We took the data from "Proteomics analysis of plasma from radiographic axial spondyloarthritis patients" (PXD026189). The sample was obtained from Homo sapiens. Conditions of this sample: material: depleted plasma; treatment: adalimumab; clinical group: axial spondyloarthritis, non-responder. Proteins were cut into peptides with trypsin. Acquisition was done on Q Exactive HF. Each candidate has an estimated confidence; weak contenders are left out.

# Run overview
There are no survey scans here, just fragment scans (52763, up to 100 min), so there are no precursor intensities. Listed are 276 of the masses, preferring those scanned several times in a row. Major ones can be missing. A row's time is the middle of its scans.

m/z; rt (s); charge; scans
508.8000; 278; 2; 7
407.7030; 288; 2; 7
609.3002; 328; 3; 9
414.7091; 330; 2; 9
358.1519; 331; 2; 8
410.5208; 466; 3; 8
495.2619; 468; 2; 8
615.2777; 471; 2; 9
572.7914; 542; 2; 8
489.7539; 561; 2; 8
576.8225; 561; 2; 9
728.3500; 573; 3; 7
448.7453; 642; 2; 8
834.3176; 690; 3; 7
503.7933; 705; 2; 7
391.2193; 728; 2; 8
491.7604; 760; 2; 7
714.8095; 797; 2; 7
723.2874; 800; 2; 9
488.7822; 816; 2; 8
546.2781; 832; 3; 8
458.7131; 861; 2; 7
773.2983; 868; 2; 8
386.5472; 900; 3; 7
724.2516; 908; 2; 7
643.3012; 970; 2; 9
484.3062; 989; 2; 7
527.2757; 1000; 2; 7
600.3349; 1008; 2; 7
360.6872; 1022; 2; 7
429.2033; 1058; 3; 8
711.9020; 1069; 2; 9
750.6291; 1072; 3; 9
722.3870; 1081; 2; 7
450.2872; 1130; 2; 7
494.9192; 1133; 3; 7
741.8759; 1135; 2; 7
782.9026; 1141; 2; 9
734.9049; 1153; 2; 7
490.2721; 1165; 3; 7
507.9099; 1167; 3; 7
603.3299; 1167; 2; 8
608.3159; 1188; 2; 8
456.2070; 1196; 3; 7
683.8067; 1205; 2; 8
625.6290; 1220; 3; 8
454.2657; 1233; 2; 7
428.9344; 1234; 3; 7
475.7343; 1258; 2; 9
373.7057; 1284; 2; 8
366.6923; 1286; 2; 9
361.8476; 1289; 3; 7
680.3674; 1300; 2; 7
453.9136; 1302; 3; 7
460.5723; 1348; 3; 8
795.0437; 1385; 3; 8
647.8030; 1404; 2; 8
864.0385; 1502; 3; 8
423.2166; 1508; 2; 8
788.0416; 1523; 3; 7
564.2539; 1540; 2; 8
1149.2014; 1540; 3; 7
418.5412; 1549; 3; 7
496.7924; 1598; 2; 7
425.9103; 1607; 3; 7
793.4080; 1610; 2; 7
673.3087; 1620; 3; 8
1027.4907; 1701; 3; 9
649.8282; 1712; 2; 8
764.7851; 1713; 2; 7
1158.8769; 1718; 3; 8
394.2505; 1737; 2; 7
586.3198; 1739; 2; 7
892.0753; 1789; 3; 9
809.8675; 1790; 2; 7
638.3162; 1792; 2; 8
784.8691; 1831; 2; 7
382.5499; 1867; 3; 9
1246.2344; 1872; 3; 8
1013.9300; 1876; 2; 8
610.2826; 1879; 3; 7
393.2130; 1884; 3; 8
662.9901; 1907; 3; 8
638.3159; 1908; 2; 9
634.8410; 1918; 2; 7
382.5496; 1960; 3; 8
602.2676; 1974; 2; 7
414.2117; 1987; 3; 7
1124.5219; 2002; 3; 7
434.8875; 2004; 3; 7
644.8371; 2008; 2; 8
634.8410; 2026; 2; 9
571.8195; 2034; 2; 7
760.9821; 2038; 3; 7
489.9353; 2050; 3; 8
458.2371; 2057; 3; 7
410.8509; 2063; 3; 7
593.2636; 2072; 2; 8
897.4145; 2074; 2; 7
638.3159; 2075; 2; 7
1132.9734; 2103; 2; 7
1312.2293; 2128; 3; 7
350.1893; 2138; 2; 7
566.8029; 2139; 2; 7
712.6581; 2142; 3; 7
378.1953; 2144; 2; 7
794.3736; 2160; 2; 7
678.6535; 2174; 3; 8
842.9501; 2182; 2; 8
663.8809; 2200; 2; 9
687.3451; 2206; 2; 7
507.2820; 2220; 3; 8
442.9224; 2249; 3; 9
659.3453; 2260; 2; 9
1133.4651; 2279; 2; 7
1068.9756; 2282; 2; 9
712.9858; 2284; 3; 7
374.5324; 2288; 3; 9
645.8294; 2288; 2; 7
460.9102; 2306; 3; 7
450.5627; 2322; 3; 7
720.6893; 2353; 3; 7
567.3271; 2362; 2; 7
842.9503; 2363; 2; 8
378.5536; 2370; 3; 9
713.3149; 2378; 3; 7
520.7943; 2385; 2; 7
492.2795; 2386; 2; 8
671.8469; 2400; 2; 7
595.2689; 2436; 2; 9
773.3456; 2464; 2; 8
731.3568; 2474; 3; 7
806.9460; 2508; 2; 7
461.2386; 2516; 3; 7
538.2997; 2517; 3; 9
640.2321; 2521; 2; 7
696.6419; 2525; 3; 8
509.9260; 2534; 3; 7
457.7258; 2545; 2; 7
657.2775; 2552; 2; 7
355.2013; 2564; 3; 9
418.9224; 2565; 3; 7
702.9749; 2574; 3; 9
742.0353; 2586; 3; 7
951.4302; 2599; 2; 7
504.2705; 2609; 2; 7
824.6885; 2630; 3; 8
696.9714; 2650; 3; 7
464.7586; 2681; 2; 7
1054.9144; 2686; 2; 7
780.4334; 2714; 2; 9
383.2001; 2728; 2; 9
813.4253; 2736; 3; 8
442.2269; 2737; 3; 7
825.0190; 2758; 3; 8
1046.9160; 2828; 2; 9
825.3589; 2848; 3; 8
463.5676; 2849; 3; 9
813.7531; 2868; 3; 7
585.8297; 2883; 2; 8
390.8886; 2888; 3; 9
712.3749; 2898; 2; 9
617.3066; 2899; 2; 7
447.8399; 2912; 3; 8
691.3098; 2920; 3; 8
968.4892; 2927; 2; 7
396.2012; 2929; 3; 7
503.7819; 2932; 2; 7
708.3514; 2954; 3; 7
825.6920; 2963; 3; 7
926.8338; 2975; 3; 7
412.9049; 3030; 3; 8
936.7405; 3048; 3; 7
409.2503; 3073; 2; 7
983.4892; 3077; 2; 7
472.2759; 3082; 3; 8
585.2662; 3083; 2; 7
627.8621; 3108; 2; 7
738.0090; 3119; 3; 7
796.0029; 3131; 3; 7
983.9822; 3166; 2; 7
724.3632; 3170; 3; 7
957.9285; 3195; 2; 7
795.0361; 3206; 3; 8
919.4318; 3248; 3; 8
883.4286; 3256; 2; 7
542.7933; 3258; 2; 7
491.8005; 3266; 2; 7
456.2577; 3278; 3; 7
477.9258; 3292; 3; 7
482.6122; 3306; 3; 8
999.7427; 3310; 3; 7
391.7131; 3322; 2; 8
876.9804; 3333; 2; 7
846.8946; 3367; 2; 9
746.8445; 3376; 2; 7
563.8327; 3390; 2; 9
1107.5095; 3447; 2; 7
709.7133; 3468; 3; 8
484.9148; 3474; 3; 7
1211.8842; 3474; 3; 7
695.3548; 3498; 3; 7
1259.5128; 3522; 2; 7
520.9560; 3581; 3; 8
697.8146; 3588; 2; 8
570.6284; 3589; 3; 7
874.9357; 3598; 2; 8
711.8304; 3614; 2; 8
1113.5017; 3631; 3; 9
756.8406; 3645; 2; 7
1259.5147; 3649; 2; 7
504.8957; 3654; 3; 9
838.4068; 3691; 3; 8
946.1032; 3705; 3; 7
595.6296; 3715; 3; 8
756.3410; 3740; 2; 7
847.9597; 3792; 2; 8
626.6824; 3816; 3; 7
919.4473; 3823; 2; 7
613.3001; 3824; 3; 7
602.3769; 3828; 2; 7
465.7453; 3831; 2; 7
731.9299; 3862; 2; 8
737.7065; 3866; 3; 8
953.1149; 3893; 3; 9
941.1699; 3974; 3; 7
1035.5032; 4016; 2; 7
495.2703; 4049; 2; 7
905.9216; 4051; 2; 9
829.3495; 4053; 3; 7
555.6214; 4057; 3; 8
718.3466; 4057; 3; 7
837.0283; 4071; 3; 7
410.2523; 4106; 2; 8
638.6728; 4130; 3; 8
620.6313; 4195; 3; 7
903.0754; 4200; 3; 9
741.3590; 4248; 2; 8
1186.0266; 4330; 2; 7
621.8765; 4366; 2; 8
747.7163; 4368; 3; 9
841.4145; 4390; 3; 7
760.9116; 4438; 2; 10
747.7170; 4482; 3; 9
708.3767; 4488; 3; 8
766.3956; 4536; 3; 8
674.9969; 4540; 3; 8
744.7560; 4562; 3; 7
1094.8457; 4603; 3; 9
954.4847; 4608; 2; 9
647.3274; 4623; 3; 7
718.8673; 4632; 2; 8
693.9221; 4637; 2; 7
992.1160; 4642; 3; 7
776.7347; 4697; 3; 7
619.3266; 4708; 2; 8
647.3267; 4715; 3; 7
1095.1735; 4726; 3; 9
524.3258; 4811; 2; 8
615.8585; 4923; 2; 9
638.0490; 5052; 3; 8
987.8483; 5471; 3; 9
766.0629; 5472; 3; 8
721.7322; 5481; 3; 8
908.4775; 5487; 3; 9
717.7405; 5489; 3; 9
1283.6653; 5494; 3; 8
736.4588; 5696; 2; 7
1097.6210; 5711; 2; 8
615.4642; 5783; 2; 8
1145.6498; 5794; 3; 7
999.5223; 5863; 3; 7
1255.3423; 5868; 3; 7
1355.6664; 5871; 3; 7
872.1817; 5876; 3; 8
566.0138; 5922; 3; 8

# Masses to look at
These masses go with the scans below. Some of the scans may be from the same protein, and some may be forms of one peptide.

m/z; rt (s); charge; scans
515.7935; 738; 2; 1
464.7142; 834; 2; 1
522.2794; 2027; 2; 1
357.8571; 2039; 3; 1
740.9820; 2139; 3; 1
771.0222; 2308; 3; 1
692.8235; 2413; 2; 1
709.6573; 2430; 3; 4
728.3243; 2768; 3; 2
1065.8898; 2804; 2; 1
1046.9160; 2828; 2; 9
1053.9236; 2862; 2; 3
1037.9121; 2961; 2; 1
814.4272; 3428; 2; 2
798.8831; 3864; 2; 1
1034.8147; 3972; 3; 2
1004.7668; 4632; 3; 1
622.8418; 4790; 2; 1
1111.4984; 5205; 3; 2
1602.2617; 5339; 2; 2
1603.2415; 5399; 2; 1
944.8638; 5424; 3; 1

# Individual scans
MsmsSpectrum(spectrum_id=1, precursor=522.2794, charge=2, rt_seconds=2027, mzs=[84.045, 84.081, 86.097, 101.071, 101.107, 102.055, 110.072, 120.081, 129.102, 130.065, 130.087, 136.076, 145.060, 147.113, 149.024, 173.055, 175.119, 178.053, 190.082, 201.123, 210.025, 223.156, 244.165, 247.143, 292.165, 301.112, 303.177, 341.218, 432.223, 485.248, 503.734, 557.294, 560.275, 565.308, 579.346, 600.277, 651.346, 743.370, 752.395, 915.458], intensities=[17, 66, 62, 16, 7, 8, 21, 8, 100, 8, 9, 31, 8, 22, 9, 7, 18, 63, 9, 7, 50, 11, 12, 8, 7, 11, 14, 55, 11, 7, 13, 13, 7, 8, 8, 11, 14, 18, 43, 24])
Interpretation: KYTFELSR
Match confidence: secure, 98%
Ions assigned: E-H2O immonium at 84.045, K-NH3 immonium at 84.081, L/I immonium at 86.097, a1 at 101.107, E immonium at 102.055, F immonium at 120.081, Y immonium at 136.076, y1 at 175.119, b2 at 292.165, y5 at 651.346, y6 at 752.395, y7 at 915.458

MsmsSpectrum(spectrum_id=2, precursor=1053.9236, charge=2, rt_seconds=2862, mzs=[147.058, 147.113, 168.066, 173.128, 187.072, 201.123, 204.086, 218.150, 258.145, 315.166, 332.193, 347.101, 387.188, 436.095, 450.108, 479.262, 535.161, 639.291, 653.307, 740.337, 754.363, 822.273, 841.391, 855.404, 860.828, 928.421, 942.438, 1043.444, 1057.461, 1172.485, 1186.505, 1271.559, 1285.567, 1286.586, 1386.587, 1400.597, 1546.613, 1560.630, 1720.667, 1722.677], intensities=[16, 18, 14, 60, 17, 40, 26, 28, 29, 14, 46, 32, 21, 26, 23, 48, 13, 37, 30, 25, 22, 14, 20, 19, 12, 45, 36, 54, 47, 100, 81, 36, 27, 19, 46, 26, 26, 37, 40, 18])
Interpretation: SLGEC(+57.02)C(+57.02)DVE(+14.02)DSTTC(+57.02)FNAK
Match confidence: uncertain, 40%
Alternative assignments: SLGEC(+57.02)C(+57.02)DVED(+14.02)STTC(+57.02)FNAK - uncertain, 40%; anything else - outside chance, 20%
Same sequence; the site is what is uncertain.
Ions assigned, taking the likeliest candidate: y1 at 147.113, a2 at 173.128, internal GE at 187.072, b2 at 201.123, y2 at 218.150, b3 at 258.145, y3-NH3 at 315.166, y3 at 332.193, internal GEC(+57.02) at 347.101, b4 at 387.188, internal C(+57.02)C(+57.02)D at 436.095, internal EC(+57.02)C(+57.02) at 450.108, y4 at 479.262, internal C(+57.02)C(+57.02)DV at 535.161, y5 at 639.291, y6 at 740.337, b7 at 822.273, y7 at 841.391, y14^2 at 860.828, y8 at 928.421, y9 at 1043.444, y10 at 1186.505, y11 at 1285.567, y12 at 1400.597, y13 at 1560.630, y14 at 1720.667

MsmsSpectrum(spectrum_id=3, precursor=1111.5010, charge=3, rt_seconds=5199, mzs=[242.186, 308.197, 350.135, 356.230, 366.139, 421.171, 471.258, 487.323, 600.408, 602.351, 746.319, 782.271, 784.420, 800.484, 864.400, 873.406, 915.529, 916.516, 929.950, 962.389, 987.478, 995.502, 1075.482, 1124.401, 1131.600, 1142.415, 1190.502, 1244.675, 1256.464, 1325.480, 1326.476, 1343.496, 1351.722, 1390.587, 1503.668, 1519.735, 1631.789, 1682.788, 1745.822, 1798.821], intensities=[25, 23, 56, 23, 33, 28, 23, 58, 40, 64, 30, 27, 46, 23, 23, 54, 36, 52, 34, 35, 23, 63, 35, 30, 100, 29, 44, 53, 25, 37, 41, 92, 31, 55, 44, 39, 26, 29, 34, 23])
Interpretation: SDFASNC(+57.02)C(+57.02)SINSPPLYC(+57.02)DSEIDAELKNIL
Match confidence: probable, 90%
Ions assigned: internal LK at 242.186, internal PPL at 308.197, b3 at 350.135, y6-H2O^2 at 356.230, b4 at 421.171, internal PPLY at 471.258, y4 at 487.323, y5 at 600.408, internal PPLYC(+57.02)D at 746.319, b7 at 782.271, y7 at 800.484, y8 at 915.529, y17^2 at 995.502, b10-H2O at 1124.401, b10 at 1142.415, y11 at 1244.675, b11 at 1256.464, b12-H2O at 1325.480, b12-NH3 at 1326.476, b12 at 1343.496, y13 at 1519.735, y14 at 1682.788

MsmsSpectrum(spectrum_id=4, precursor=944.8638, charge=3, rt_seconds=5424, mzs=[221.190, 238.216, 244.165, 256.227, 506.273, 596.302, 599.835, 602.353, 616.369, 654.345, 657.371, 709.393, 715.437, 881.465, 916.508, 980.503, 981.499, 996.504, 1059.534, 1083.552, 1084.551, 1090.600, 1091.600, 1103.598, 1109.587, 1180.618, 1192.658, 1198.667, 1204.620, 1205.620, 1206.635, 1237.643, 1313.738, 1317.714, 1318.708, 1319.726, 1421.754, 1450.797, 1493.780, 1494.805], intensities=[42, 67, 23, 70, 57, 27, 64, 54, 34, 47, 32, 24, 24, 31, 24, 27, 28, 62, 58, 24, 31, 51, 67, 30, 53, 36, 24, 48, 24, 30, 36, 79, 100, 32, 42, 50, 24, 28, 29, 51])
Interpretation: (+26.02)-LAQKVPTADLEDVLPLAEDITNILSK
Match confidence: outside chance, 25%
Alternative assignments: anything else - favoured, 75%
Ions assigned: y11-H2O^2 at 599.835, b12^2 at 654.345, y12^2 at 657.371, y10 at 1103.598, b11 at 1192.658, y11-H2O at 1198.667, y12 at 1313.738

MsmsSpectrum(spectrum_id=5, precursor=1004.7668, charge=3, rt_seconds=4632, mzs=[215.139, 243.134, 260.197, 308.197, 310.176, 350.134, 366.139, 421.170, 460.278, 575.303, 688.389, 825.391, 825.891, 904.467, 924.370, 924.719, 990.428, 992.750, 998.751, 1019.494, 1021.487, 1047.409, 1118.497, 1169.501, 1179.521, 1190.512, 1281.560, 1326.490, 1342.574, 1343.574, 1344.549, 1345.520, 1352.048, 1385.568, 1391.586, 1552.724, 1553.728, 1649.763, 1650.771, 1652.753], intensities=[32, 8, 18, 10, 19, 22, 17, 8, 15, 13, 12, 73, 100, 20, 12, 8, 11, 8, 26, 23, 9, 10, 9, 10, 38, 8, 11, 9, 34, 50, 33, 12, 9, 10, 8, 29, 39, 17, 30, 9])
Interpretation: ELSSFIDKGQELC(+57.02)ADYSENTFTEYK with a potassium ion in place of a proton (+37.956 Da) (unlocalised)
Match confidence: uncertain, 40%
Alternative assignments: anything else - uncertain, 60%
Ions assigned: a2 at 215.139, b2 at 243.134, y2 at 310.176, internal ADY at 350.134, y9 at 1118.497, y10 at 1281.560, b23^2 at 1352.048, y23^2 at 1385.568

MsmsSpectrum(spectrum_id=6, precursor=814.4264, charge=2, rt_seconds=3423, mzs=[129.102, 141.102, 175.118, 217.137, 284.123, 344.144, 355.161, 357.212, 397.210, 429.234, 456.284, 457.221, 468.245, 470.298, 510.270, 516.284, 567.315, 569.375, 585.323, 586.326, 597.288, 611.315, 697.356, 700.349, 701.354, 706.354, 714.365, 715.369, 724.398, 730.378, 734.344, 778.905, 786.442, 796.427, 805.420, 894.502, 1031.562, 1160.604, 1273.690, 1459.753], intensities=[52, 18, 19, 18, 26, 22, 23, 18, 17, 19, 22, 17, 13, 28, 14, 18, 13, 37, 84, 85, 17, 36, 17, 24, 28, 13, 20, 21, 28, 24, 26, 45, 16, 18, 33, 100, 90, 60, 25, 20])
Interpretation: APGELEHGLITFSTR
Match confidence: secure, 99%
Ions assigned: a2 at 141.102, y1 at 175.118, internal PGE at 284.123, b4 at 355.161, internal PGEL at 397.210, b5 at 468.245, y4 at 510.270, y9^2 at 516.284, b6 at 597.288, y5 at 611.315, a7 at 706.354, y6 at 724.398, y13^2 at 730.378, b7 at 734.344, y14^2 at 778.905, precursor-H2O^2 at 805.420, y8 at 894.502, y9 at 1031.562, y10 at 1160.604, y11 at 1273.690, y13 at 1459.753

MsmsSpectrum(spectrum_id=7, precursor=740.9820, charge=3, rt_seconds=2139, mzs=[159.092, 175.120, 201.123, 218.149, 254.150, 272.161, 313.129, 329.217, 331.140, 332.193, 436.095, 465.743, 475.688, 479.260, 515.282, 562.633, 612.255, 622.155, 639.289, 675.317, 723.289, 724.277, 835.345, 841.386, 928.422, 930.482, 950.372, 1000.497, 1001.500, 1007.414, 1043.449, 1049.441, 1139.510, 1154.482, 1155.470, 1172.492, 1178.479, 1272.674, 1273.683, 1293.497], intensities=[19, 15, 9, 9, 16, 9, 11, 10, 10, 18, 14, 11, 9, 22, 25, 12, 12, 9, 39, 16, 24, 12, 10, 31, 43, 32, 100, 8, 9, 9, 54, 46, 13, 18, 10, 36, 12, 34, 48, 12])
Interpretation: KSLGEC(+57.02)C(+57.02)DVEDSTTC(+57.02)FNAK
Match confidence: secure, 99%
Ions assigned: y2-NH3 at 201.123, y2 at 218.149, b3 at 329.217, y3 at 332.193, internal C(+57.02)C(+57.02)D at 436.095, b8^2 at 475.688, y4 at 479.260, b5 at 515.282, y5 at 639.289, b6 at 675.317, b7 at 835.345, y7 at 841.386, y8 at 928.422, b8 at 950.372, y9 at 1043.449, b9 at 1049.441, y10-H2O at 1154.482, y10-NH3 at 1155.470, y10 at 1172.492, b10 at 1178.479, b11 at 1293.497

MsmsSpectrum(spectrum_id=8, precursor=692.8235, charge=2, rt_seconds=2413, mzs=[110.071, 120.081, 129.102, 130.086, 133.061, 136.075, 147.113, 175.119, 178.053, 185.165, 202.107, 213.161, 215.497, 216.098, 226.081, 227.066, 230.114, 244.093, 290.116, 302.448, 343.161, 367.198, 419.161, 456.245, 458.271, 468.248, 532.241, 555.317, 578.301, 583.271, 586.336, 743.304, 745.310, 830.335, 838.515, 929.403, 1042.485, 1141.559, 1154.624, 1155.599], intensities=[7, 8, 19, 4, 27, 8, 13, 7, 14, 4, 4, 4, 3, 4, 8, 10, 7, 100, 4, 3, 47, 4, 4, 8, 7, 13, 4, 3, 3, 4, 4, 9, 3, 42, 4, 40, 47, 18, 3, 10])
Interpretation: DQVLVSC(+57.02)DTGYK
Match confidence: secure, 99%
Ions assigned: y1-H2O at 129.102, y1-NH3 at 130.086, Y immonium at 136.075, y1 at 147.113, internal VL-CO at 185.165, internal VL at 213.161, a2 at 216.098, b2-H2O at 226.081, b2-NH3 at 227.066, b2 at 244.093, b3 at 343.161, y3 at 367.198, b4 at 456.245, y4 at 468.248, b5 at 555.317, y5 at 583.271, y6 at 743.304, y7 at 830.335, y8 at 929.403, y9 at 1042.485, y10 at 1141.559

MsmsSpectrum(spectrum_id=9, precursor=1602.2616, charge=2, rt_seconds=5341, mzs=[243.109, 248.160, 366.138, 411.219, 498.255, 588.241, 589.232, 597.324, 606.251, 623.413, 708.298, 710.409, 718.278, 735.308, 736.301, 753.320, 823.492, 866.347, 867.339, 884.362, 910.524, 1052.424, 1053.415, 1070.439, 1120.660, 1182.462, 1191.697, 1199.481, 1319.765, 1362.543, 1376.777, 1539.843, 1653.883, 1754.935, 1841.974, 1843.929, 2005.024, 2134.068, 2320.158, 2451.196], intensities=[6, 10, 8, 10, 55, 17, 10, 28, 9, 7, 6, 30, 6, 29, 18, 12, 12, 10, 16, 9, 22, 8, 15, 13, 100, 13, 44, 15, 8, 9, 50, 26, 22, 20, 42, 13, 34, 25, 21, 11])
Interpretation: EYANQFMWEYSTNYGQAPLSLLVSYTK
Match confidence: secure, 99%
Ions assigned: internal NQ at 243.109, y2 at 248.160, y4 at 498.255, b5-H2O at 588.241, y5 at 597.324, b5 at 606.251, internal PLSLLV at 623.413, y6 at 710.409, b6-H2O at 735.308, b6 at 753.320, y7 at 823.492, b7-H2O at 866.347, b7-NH3 at 867.339, b7 at 884.362, y8 at 910.524, b8-H2O at 1052.424, b8-NH3 at 1053.415, b8 at 1070.439, y10 at 1120.660, b9-NH3 at 1182.462, y11 at 1191.697, b9 at 1199.481, y12 at 1319.765, b10 at 1362.543, y13 at 1376.777, y14 at 1539.843, y15 at 1653.883, y16 at 1754.935, y17 at 1841.974, y18 at 2005.024, y19 at 2134.068, y20 at 2320.158, y21 at 2451.196

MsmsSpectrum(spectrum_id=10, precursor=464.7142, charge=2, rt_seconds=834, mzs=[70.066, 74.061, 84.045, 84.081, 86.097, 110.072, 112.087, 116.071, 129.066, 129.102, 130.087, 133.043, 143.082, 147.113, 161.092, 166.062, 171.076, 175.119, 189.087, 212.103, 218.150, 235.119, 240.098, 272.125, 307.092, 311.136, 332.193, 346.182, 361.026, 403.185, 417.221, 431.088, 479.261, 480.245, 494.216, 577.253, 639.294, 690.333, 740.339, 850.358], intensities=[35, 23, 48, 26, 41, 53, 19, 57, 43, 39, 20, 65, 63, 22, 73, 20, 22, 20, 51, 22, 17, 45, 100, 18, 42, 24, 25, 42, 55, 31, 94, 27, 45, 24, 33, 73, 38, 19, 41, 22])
Compared with scan 7, this peptide measures about 1292.51 Da lighter. The peaks in common include scan 7's y2, y3, y4 and y5.
Interpretation: STTC(+57.02)FNAK
Match confidence: secure, 99%
Ions assigned: T immonium at 74.061, K-NH3 immonium at 84.081, y1-H2O at 129.102, y1-NH3 at 130.087, C(cam) immonium at 133.043, y1 at 147.113, a2 at 161.092, b2-H2O at 171.076, b2 at 189.087, y2 at 218.150, b3-H2O at 272.125, y3 at 332.193, y4 at 479.261, y5 at 639.294, y6 at 740.339

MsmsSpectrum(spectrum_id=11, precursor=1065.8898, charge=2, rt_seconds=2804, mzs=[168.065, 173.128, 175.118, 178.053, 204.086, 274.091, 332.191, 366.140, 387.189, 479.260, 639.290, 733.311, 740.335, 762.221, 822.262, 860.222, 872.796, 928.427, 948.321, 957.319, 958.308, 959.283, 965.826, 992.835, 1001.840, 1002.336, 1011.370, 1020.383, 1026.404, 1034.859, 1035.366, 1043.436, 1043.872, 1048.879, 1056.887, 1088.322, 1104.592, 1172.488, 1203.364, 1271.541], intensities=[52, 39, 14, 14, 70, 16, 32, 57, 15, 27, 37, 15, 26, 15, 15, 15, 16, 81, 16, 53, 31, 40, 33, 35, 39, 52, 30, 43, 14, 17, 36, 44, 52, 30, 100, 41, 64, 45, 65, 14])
Relative to scan 7, the neutral mass is about 90.16 Da lighter. Shared peaks include that scan's y3, y4, y5, y8, y9 and y10. Moved by the same mass: scan 7's b8 to 860.222 (b7 here), b9 to 959.283 (b8 here), b10 to 1088.322 (b9 here), b11 to 1203.364 (b10 here).
Interpretation: SLGEC(+57.02)C(+57.02)DVEDSTTC(+57.02)FNAK, carrying a calcium ion in place of two protons (+37.947 Da) at an undetermined site
Match confidence: probable, 90%
Ions assigned: a2 at 173.128, y3 at 332.191, b4 at 387.189, y4 at 479.260, y5 at 639.290, y6 at 740.335, b7 at 860.222, y14^2 at 872.796, y8 at 928.427, y16-NH3^2 at 957.319, b8 at 959.283, y16^2 at 965.826, y9-NH3 at 1026.404, y9 at 1043.436, precursor-H2O^2 at 1056.887, b9 at 1088.322, y10 at 1172.488, b10 at 1203.364, y11 at 1271.541

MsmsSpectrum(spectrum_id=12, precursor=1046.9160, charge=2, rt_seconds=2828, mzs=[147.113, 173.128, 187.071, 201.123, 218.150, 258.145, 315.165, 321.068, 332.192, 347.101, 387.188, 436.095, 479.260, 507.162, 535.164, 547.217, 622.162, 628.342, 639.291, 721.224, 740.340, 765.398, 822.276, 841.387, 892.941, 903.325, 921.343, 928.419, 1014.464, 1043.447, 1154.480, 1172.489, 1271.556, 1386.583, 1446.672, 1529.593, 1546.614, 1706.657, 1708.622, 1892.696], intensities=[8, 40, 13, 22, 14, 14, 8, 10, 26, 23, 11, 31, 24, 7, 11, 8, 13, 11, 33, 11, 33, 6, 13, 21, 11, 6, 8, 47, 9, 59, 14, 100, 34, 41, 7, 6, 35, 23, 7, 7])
Against scan 11, the neutral mass is about 37.95 Da lighter. The peaks in common include scan 11's y3, y4, y5, y6, y8, y9, y10 and y11. Moved by the same mass: scan 11's b7 to 822.276, b8 to 921.343.
Interpretation: SLGEC(+57.02)C(+57.02)DVEDSTTC(+57.02)FNAK
Match confidence: secure, 99%
Ions assigned: y1 at 147.113, a2 at 173.128, internal GE at 187.071, b2 at 201.123, y2 at 218.150, b3 at 258.145, y3-NH3 at 315.165, internal C(+57.02)C(+57.02) at 321.068, y3 at 332.192, internal GEC(+57.02) at 347.101, b4 at 387.188, internal C(+57.02)C(+57.02)D at 436.095, y4 at 479.260, internal C(+57.02)C(+57.02)DV at 535.164, b5 at 547.217, y5 at 639.291, y6 at 740.340, b7 at 822.276, y7 at 841.387, b8-H2O at 903.325, b8 at 921.343, y8 at 928.419, y9 at 1043.447, y10-H2O at 1154.480, y10 at 1172.489, y11 at 1271.556, y12 at 1386.583, y13-NH3 at 1529.593, y13 at 1546.614, y14 at 1706.657, y16 at 1892.696

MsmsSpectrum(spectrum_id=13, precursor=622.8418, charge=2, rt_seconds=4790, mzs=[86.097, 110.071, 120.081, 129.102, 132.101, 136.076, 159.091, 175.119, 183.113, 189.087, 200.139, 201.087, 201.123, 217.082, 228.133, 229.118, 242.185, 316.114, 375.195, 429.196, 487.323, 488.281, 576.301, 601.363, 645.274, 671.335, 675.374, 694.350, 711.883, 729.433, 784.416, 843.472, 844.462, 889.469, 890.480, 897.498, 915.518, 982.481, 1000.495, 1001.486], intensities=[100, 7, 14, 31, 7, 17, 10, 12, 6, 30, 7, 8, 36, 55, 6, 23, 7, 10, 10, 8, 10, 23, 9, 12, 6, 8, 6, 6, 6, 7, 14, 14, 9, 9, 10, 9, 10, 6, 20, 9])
Interpretation: SEIDAELKNIL
Match confidence: secure, 99%
Ions assigned: L/I immonium at 86.097, y1 at 132.101, a2 at 189.087, internal NI-CO at 200.139, internal AE at 201.087, internal ID-CO at 201.123, b2 at 217.082, internal NI at 228.133, internal ID at 229.118, internal LK at 242.185, internal DAE at 316.114, internal EIDA at 429.196, y4 at 487.323, b6 at 645.274, y8-H2O at 897.498, y8 at 915.518, b9-H2O at 982.481, b9 at 1000.495

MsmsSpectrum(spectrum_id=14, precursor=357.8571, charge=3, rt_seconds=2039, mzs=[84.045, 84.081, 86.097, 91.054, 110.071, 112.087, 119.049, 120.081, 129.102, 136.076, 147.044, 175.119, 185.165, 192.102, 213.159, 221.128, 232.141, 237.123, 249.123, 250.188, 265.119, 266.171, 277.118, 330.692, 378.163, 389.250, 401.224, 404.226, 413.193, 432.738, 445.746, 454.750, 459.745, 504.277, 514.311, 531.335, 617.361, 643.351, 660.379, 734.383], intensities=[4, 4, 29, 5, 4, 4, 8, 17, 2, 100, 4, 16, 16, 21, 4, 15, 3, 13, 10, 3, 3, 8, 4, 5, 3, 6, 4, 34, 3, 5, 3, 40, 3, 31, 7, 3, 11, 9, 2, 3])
Interpretation: YTFELSRR
Match confidence: secure, 99%
Ions assigned: E-H2O immonium at 84.045, L/I immonium at 86.097, R-NH3 immonium at 112.087, F immonium at 120.081, Y immonium at 136.076, y1 at 175.119, internal TF-CO at 221.128, a2 at 237.123, internal TF at 249.123, b2 at 265.119, y4^2 at 266.171, internal FE at 277.118, y5^2 at 330.692, internal TFE at 378.163, y3-NH3 at 401.224, y6^2 at 404.226, y7-H2O^2 at 445.746, y7^2 at 454.750, y4-NH3 at 514.311, y4 at 531.335, y5-NH3 at 643.351, y5 at 660.379

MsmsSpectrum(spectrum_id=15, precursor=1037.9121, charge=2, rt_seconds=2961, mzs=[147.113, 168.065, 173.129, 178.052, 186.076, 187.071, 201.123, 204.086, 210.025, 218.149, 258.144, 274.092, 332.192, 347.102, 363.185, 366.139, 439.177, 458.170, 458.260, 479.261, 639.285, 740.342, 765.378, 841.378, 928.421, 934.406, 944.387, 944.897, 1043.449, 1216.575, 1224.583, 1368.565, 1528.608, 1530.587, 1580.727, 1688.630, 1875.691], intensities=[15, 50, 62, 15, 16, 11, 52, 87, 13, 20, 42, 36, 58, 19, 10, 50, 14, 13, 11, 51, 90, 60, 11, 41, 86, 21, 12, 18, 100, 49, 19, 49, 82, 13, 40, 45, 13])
Compared with scan 12, the neutral mass is about 18.01 Da lighter. Shared peaks include scan 12's y2, y3, y4, y5, y6, y7, y8 and y9. Moved by the same mass: that scan's y12 to 1368.565, y13 to 1528.608, y14 to 1688.630.
Interpretation: SLGEC(+57.02)C(+57.02)D(-18.01)VEDSTTC(+57.02)FNAK
Match confidence: uncertain, 55%
Alternative assignments: SLGEC(+57.02)C(+57.02)DVE(-18.01)DSTTC(+57.02)FNAK - outside chance, 30%; anything else - outside chance, 15%
Same sequence; the site is what is uncertain.
Ions assigned, taking the likeliest candidate: y1 at 147.113, a2 at 173.129, internal GE at 187.071, b2 at 201.123, y2 at 218.149, b3 at 258.144, y3 at 332.192, internal GEC(+57.02) at 347.102, y4 at 479.261, y5 at 639.285, y6 at 740.342, y7 at 841.378, y8 at 928.421, y9 at 1043.449, y12 at 1368.565, y13 at 1528.608, y14 at 1688.630

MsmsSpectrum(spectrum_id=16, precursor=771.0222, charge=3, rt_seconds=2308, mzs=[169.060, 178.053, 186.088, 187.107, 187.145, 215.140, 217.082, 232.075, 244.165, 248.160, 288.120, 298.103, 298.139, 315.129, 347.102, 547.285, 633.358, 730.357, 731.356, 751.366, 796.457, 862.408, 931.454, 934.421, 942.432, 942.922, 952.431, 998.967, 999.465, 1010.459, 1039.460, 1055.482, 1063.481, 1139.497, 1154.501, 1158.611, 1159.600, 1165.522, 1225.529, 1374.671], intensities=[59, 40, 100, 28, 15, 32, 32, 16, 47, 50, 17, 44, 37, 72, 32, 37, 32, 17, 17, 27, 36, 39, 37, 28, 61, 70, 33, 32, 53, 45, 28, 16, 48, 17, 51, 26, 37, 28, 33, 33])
Interpretation: GQELC(+57.02)ADYSENTFTEYKKK
Match confidence: probable, 90%
Ions assigned: b2-NH3 at 169.060, b2 at 186.088, b3-NH3 at 298.103, b3 at 315.129, internal C(+57.02)AD at 347.102, y6 at 796.457, y14^2 at 862.408, y15^2 at 942.432, y16^2 at 998.967, y16^2 M+1 at 999.465, y17^2 at 1063.481, y9 at 1158.611, y11 at 1374.671

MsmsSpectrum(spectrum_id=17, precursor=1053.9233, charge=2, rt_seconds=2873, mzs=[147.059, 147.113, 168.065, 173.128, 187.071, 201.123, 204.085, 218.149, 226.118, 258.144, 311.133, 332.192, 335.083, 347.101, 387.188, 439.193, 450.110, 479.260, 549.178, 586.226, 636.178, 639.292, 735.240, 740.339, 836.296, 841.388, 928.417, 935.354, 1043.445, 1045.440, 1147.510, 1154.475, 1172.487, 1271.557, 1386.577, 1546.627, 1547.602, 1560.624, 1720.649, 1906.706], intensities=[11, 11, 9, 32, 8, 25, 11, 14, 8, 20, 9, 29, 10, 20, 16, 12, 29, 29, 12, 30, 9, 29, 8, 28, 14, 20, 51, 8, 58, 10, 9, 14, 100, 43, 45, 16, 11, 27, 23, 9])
Relative to scan 12, this peptide measures about 14.01 Da heavier. Recurring here: that scan's y5, y6, y7, y8, y9, y10, y11 and y12. Moved by the same mass: that scan's b7 to 836.296, b8 to 935.354, y13 to 1560.624, y14 to 1720.649, y16 to 1906.706.
Interpretation: SLGEC(+57.02)C(+71.04)DVEDSTTC(+57.02)FNAK
Match confidence: probable, 90%
Ions assigned: y1 at 147.113, a2 at 173.128, internal GE at 187.071, b2 at 201.123, y2 at 218.149, b3 at 258.144, y3 at 332.192, internal C(+57.02)C(+71.04) at 335.083, internal GEC(+57.02) at 347.101, b4 at 387.188, internal C(+57.02)C(+71.04)D at 450.110, y4 at 479.260, internal C(+57.02)C(+71.04)DV at 549.178, y5 at 639.292, y6 at 740.339, b7 at 836.296, y7 at 841.388, y8 at 928.417, b8 at 935.354, y9 at 1043.445, y10-H2O at 1154.475, y10 at 1172.487, y11 at 1271.557, y12 at 1386.577, y13 at 1560.624, y14 at 1720.649, y16 at 1906.706

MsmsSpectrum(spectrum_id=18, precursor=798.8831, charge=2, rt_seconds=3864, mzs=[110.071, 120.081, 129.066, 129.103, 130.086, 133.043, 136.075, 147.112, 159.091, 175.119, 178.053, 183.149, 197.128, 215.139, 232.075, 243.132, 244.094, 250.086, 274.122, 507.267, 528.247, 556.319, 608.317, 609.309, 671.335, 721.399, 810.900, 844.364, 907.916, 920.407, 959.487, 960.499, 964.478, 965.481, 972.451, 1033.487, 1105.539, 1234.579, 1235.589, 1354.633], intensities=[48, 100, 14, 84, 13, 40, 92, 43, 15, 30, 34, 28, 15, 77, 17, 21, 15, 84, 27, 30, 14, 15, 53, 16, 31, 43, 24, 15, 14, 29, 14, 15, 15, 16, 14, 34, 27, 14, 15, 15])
Interpretation: ELSSFIDKGQELC(+57.02)A
Match confidence: probable, 85%
Alternative assignments: anything else - outside chance, 15%
Ions assigned: F immonium at 120.081, C(cam) immonium at 133.043, a2 at 215.139, y2-H2O at 232.075, b2 at 243.132, y2 at 250.086, y8 at 920.407, b9-H2O at 959.487, y9 at 1033.487, b10 at 1105.539, b11 at 1234.579, b11 M+1 at 1235.589, y12 at 1354.633

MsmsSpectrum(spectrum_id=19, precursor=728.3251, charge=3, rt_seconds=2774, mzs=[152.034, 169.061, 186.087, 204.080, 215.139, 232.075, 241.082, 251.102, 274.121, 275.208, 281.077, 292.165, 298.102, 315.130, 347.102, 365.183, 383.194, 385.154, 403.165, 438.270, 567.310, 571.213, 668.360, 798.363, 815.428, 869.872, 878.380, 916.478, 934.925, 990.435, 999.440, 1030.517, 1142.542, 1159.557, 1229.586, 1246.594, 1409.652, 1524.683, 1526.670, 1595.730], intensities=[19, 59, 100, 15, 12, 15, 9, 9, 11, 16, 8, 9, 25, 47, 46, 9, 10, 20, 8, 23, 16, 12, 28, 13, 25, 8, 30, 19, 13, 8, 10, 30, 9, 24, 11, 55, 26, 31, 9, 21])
Against scan 16, the neutral mass is about 128.09 Da lighter. Shared peaks include that scan's b2 and b3. Shifted by that mass, divided by the ion's charge: scan 16's y6 to 668.360 (y5 here), y9 to 1030.517 (y8 here), y11 to 1246.594 (y10 here), y14^2 to 798.363 (y13^2 here), y15^2 to 878.380 (y14^2 here).
Interpretation: GQELC(+57.02)ADYSENTFTEYKK
Match confidence: secure, 99%
Ions assigned: b2-NH3 at 169.061, b2 at 186.087, internal C(+57.02)A-CO at 204.080, internal C(+57.02)A at 232.075, internal YS at 251.102, internal LC(+57.02) at 274.121, y2 at 275.208, internal YK at 292.165, b3-NH3 at 298.102, b3 at 315.130, internal C(+57.02)AD at 347.102, internal ELC(+57.02)-H2O at 385.154, internal ELC(+57.02) at 403.165, y3 at 438.270, y4 at 567.310, b5-NH3 at 571.213, y5 at 668.360, y13^2 at 798.363, y6 at 815.428, y14-NH3^2 at 869.872, y14^2 at 878.380, y7 at 916.478, y15^2 at 934.925, y16-H2O^2 at 990.435, y16^2 at 999.440, y8 at 1030.517, y9-NH3 at 1142.542, y9 at 1159.557, y10 at 1246.594, y11 at 1409.652, y12 at 1524.683, y13 at 1595.730

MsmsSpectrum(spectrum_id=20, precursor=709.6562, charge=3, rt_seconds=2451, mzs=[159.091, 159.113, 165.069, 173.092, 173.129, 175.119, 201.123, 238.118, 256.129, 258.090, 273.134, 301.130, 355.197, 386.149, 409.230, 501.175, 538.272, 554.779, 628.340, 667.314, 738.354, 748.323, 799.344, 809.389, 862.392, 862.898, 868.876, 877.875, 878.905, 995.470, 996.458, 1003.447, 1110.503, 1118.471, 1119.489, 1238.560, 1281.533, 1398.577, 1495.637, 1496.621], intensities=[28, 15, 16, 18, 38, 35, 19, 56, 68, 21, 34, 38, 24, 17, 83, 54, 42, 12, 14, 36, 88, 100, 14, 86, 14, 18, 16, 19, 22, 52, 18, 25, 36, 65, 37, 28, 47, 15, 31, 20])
Interpretation: unknown

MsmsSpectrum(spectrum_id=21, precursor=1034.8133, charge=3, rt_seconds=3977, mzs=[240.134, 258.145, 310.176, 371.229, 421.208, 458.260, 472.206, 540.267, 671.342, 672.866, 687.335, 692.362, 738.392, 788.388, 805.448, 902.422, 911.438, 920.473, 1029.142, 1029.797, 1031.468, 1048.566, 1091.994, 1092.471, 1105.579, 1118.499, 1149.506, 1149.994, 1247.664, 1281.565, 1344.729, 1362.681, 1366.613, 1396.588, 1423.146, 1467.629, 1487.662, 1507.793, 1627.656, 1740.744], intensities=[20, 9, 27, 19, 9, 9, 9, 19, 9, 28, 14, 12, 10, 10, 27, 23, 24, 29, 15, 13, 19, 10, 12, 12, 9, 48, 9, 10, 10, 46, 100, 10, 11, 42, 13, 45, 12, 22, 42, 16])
Interpretation: KELSSFIDKGQELC(+57.02)ADYSENTFTEYK
Match confidence: secure, 99%
Ions assigned: b2-H2O at 240.134, b2 at 258.145, y2 at 310.176, b3 at 371.229, y3-H2O at 421.208, b4 at 458.260, y4 at 540.267, y5 at 687.335, b6 at 692.362, b13^2 at 738.392, y6 at 788.388, b7 at 805.448, y7 at 902.422, b16^2 at 911.438, b8 at 920.473, precursor-NH3^3 at 1029.142, y8 at 1031.468, b9 at 1048.566, y18^2 at 1091.994, b10 at 1105.579, y9 at 1118.499, y19^2 at 1149.506, y10 at 1281.565, b12 at 1362.681, y23^2 at 1366.613, y11 at 1396.588, y24^2 at 1423.146, y12 at 1467.629, y25^2 at 1487.662, y13 at 1627.656, y14 at 1740.744

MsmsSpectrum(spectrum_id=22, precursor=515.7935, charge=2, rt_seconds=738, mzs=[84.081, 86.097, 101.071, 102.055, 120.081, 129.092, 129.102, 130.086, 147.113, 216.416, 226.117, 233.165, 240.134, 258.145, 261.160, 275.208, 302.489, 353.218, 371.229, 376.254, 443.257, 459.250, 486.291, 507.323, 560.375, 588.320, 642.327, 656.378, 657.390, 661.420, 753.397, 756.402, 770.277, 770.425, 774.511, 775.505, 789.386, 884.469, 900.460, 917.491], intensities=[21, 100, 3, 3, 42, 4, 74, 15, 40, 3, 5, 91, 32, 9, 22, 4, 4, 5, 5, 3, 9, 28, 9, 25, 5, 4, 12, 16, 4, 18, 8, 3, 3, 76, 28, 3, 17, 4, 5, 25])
Interpretation: IFNGRPAQK
Match confidence: secure, 99%
Ions assigned: K-NH3 immonium at 84.081, L/I immonium at 86.097, Q immonium at 101.071, F immonium at 120.081, y1-H2O at 129.102, y1-NH3 at 130.086, y1 at 147.113, a2 at 233.165, y2-NH3 at 258.145, b2 at 261.160, y4 at 443.257, y8^2 at 459.250, b5 at 588.320, y6 at 656.378, y7-NH3 at 753.397, b7 at 756.402, y7 at 770.425, b8 at 884.469, y8-NH3 at 900.460, y8 at 917.491

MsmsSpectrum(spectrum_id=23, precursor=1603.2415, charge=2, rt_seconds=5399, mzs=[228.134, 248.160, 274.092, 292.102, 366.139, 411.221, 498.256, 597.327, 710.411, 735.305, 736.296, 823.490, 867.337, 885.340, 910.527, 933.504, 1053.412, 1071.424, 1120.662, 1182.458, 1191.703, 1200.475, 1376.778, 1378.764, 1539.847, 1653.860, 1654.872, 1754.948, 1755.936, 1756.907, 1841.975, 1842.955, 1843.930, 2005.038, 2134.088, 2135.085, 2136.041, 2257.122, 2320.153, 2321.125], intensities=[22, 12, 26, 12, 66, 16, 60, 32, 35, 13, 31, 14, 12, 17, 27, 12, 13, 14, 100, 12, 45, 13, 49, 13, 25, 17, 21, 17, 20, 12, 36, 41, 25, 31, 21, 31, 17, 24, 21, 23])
Interpretation: EYANQ(+0.98)FMWEYSTN(+0.98)YGQAPLSLLVSYTK
Match confidence: outside chance, 35%
Alternative assignments: EYAN(+0.98)QFMWEYSTN(+0.98)YGQAPLSLLVSYTK - outside chance, 30%; EYANQ(+0.98)FMWEYSTNYGQAPLSLLVSYTK picked at isotope +1 - outside chance, 30%
Ions assigned, taking the likeliest candidate: y2 at 248.160, y3 at 411.221, y4 at 498.256, y5 at 597.327, y6 at 710.411, b6-H2O at 736.296, y7 at 823.490, b7-H2O at 867.337, b7 at 885.340, y8 at 910.527, b8-H2O at 1053.412, b8 at 1071.424, y10 at 1120.662, b9-H2O at 1182.458, y11 at 1191.703, b9 at 1200.475, y13 at 1376.778, y14 at 1539.847, y15 at 1654.872, y16 at 1755.936, y17 at 1842.955, y19 at 2135.085, y20 at 2321.125

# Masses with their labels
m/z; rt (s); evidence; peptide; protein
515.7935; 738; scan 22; IFNGRPAQK; MASP1
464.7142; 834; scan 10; STTC(+57.02)FNAK; GC
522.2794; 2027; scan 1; KYTFELSR; GC
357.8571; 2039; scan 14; YTFELSRR; GC
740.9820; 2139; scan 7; KSLGEC(+57.02)C(+57.02)DVEDSTTC(+57.02)FNAK; GC
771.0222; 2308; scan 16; GQELC(+57.02)ADYSENTFTEYKKK; GC
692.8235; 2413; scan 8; DQVLVSC(+57.02)DTGYK; MASP1
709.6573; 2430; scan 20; unknown; -
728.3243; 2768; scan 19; GQELC(+57.02)ADYSENTFTEYKK; GC
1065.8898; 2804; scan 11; SLGEC(+57.02)C(+57.02)DVEDSTTC(+57.02)FNAK and a calcium ion in place of two protons (+37.947 Da), position not fixed by the fragments; GC
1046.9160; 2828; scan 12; SLGEC(+57.02)C(+57.02)DVEDSTTC(+57.02)FNAK; GC
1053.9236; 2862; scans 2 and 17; SLGEC(+57.02)C(+71.04)DVEDSTTC(+57.02)FNAK; GC
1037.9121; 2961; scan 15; SLGEC(+57.02)C(+57.02)D(-18.01)VEDSTTC(+57.02)FNAK (site uncertain); GC
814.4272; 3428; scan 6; APGELEHGLITFSTR; MASP1
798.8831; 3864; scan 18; ELSSFIDKGQELC(+57.02)A; GC
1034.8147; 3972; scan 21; KELSSFIDKGQELC(+57.02)ADYSENTFTEYK; GC
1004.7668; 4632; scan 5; ELSSFIDKGQELC(+57.02)ADYSENTFTEYK + a potassium ion in place of a proton (+37.956 Da) (site open) (only a guess); GC, if the peptide is right
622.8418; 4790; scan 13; SEIDAELKNIL; GC
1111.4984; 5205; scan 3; SDFASNC(+57.02)C(+57.02)SINSPPLYC(+57.02)DSEIDAELKNIL; GC
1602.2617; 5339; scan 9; EYANQFMWEYSTNYGQAPLSLLVSYTK; GC
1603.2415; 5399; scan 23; EYANQ(+0.98)FMWEYSTN(+0.98)YGQAPLSLLVSYTK (modification uncertain); GC
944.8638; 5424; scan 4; (+26.02)-LAQKVPTADLEDVLPLAEDITNILSK (only a guess); GC, if the peptide is right

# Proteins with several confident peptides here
- Scans 1, 3, 7, 9, 10, 11, 12, 13, 14, 15, 16, 17, 18, 19, 21 and 23: 12 peptides of Vitamin D-binding protein (GC, P02774). These scans cover residues 154-180, 345-353, 370-388, 394-421 and 446-474 of its 474 residues. Scans 2, 4 and 5 may belong here too.
- Scans 6, 8 and 22: 3 peptides of Mannan-binding lectin serine protease 1 (MASP1, P48740). These scans cover residues 323-334, 369-383 and 449-457 of its 699 residues.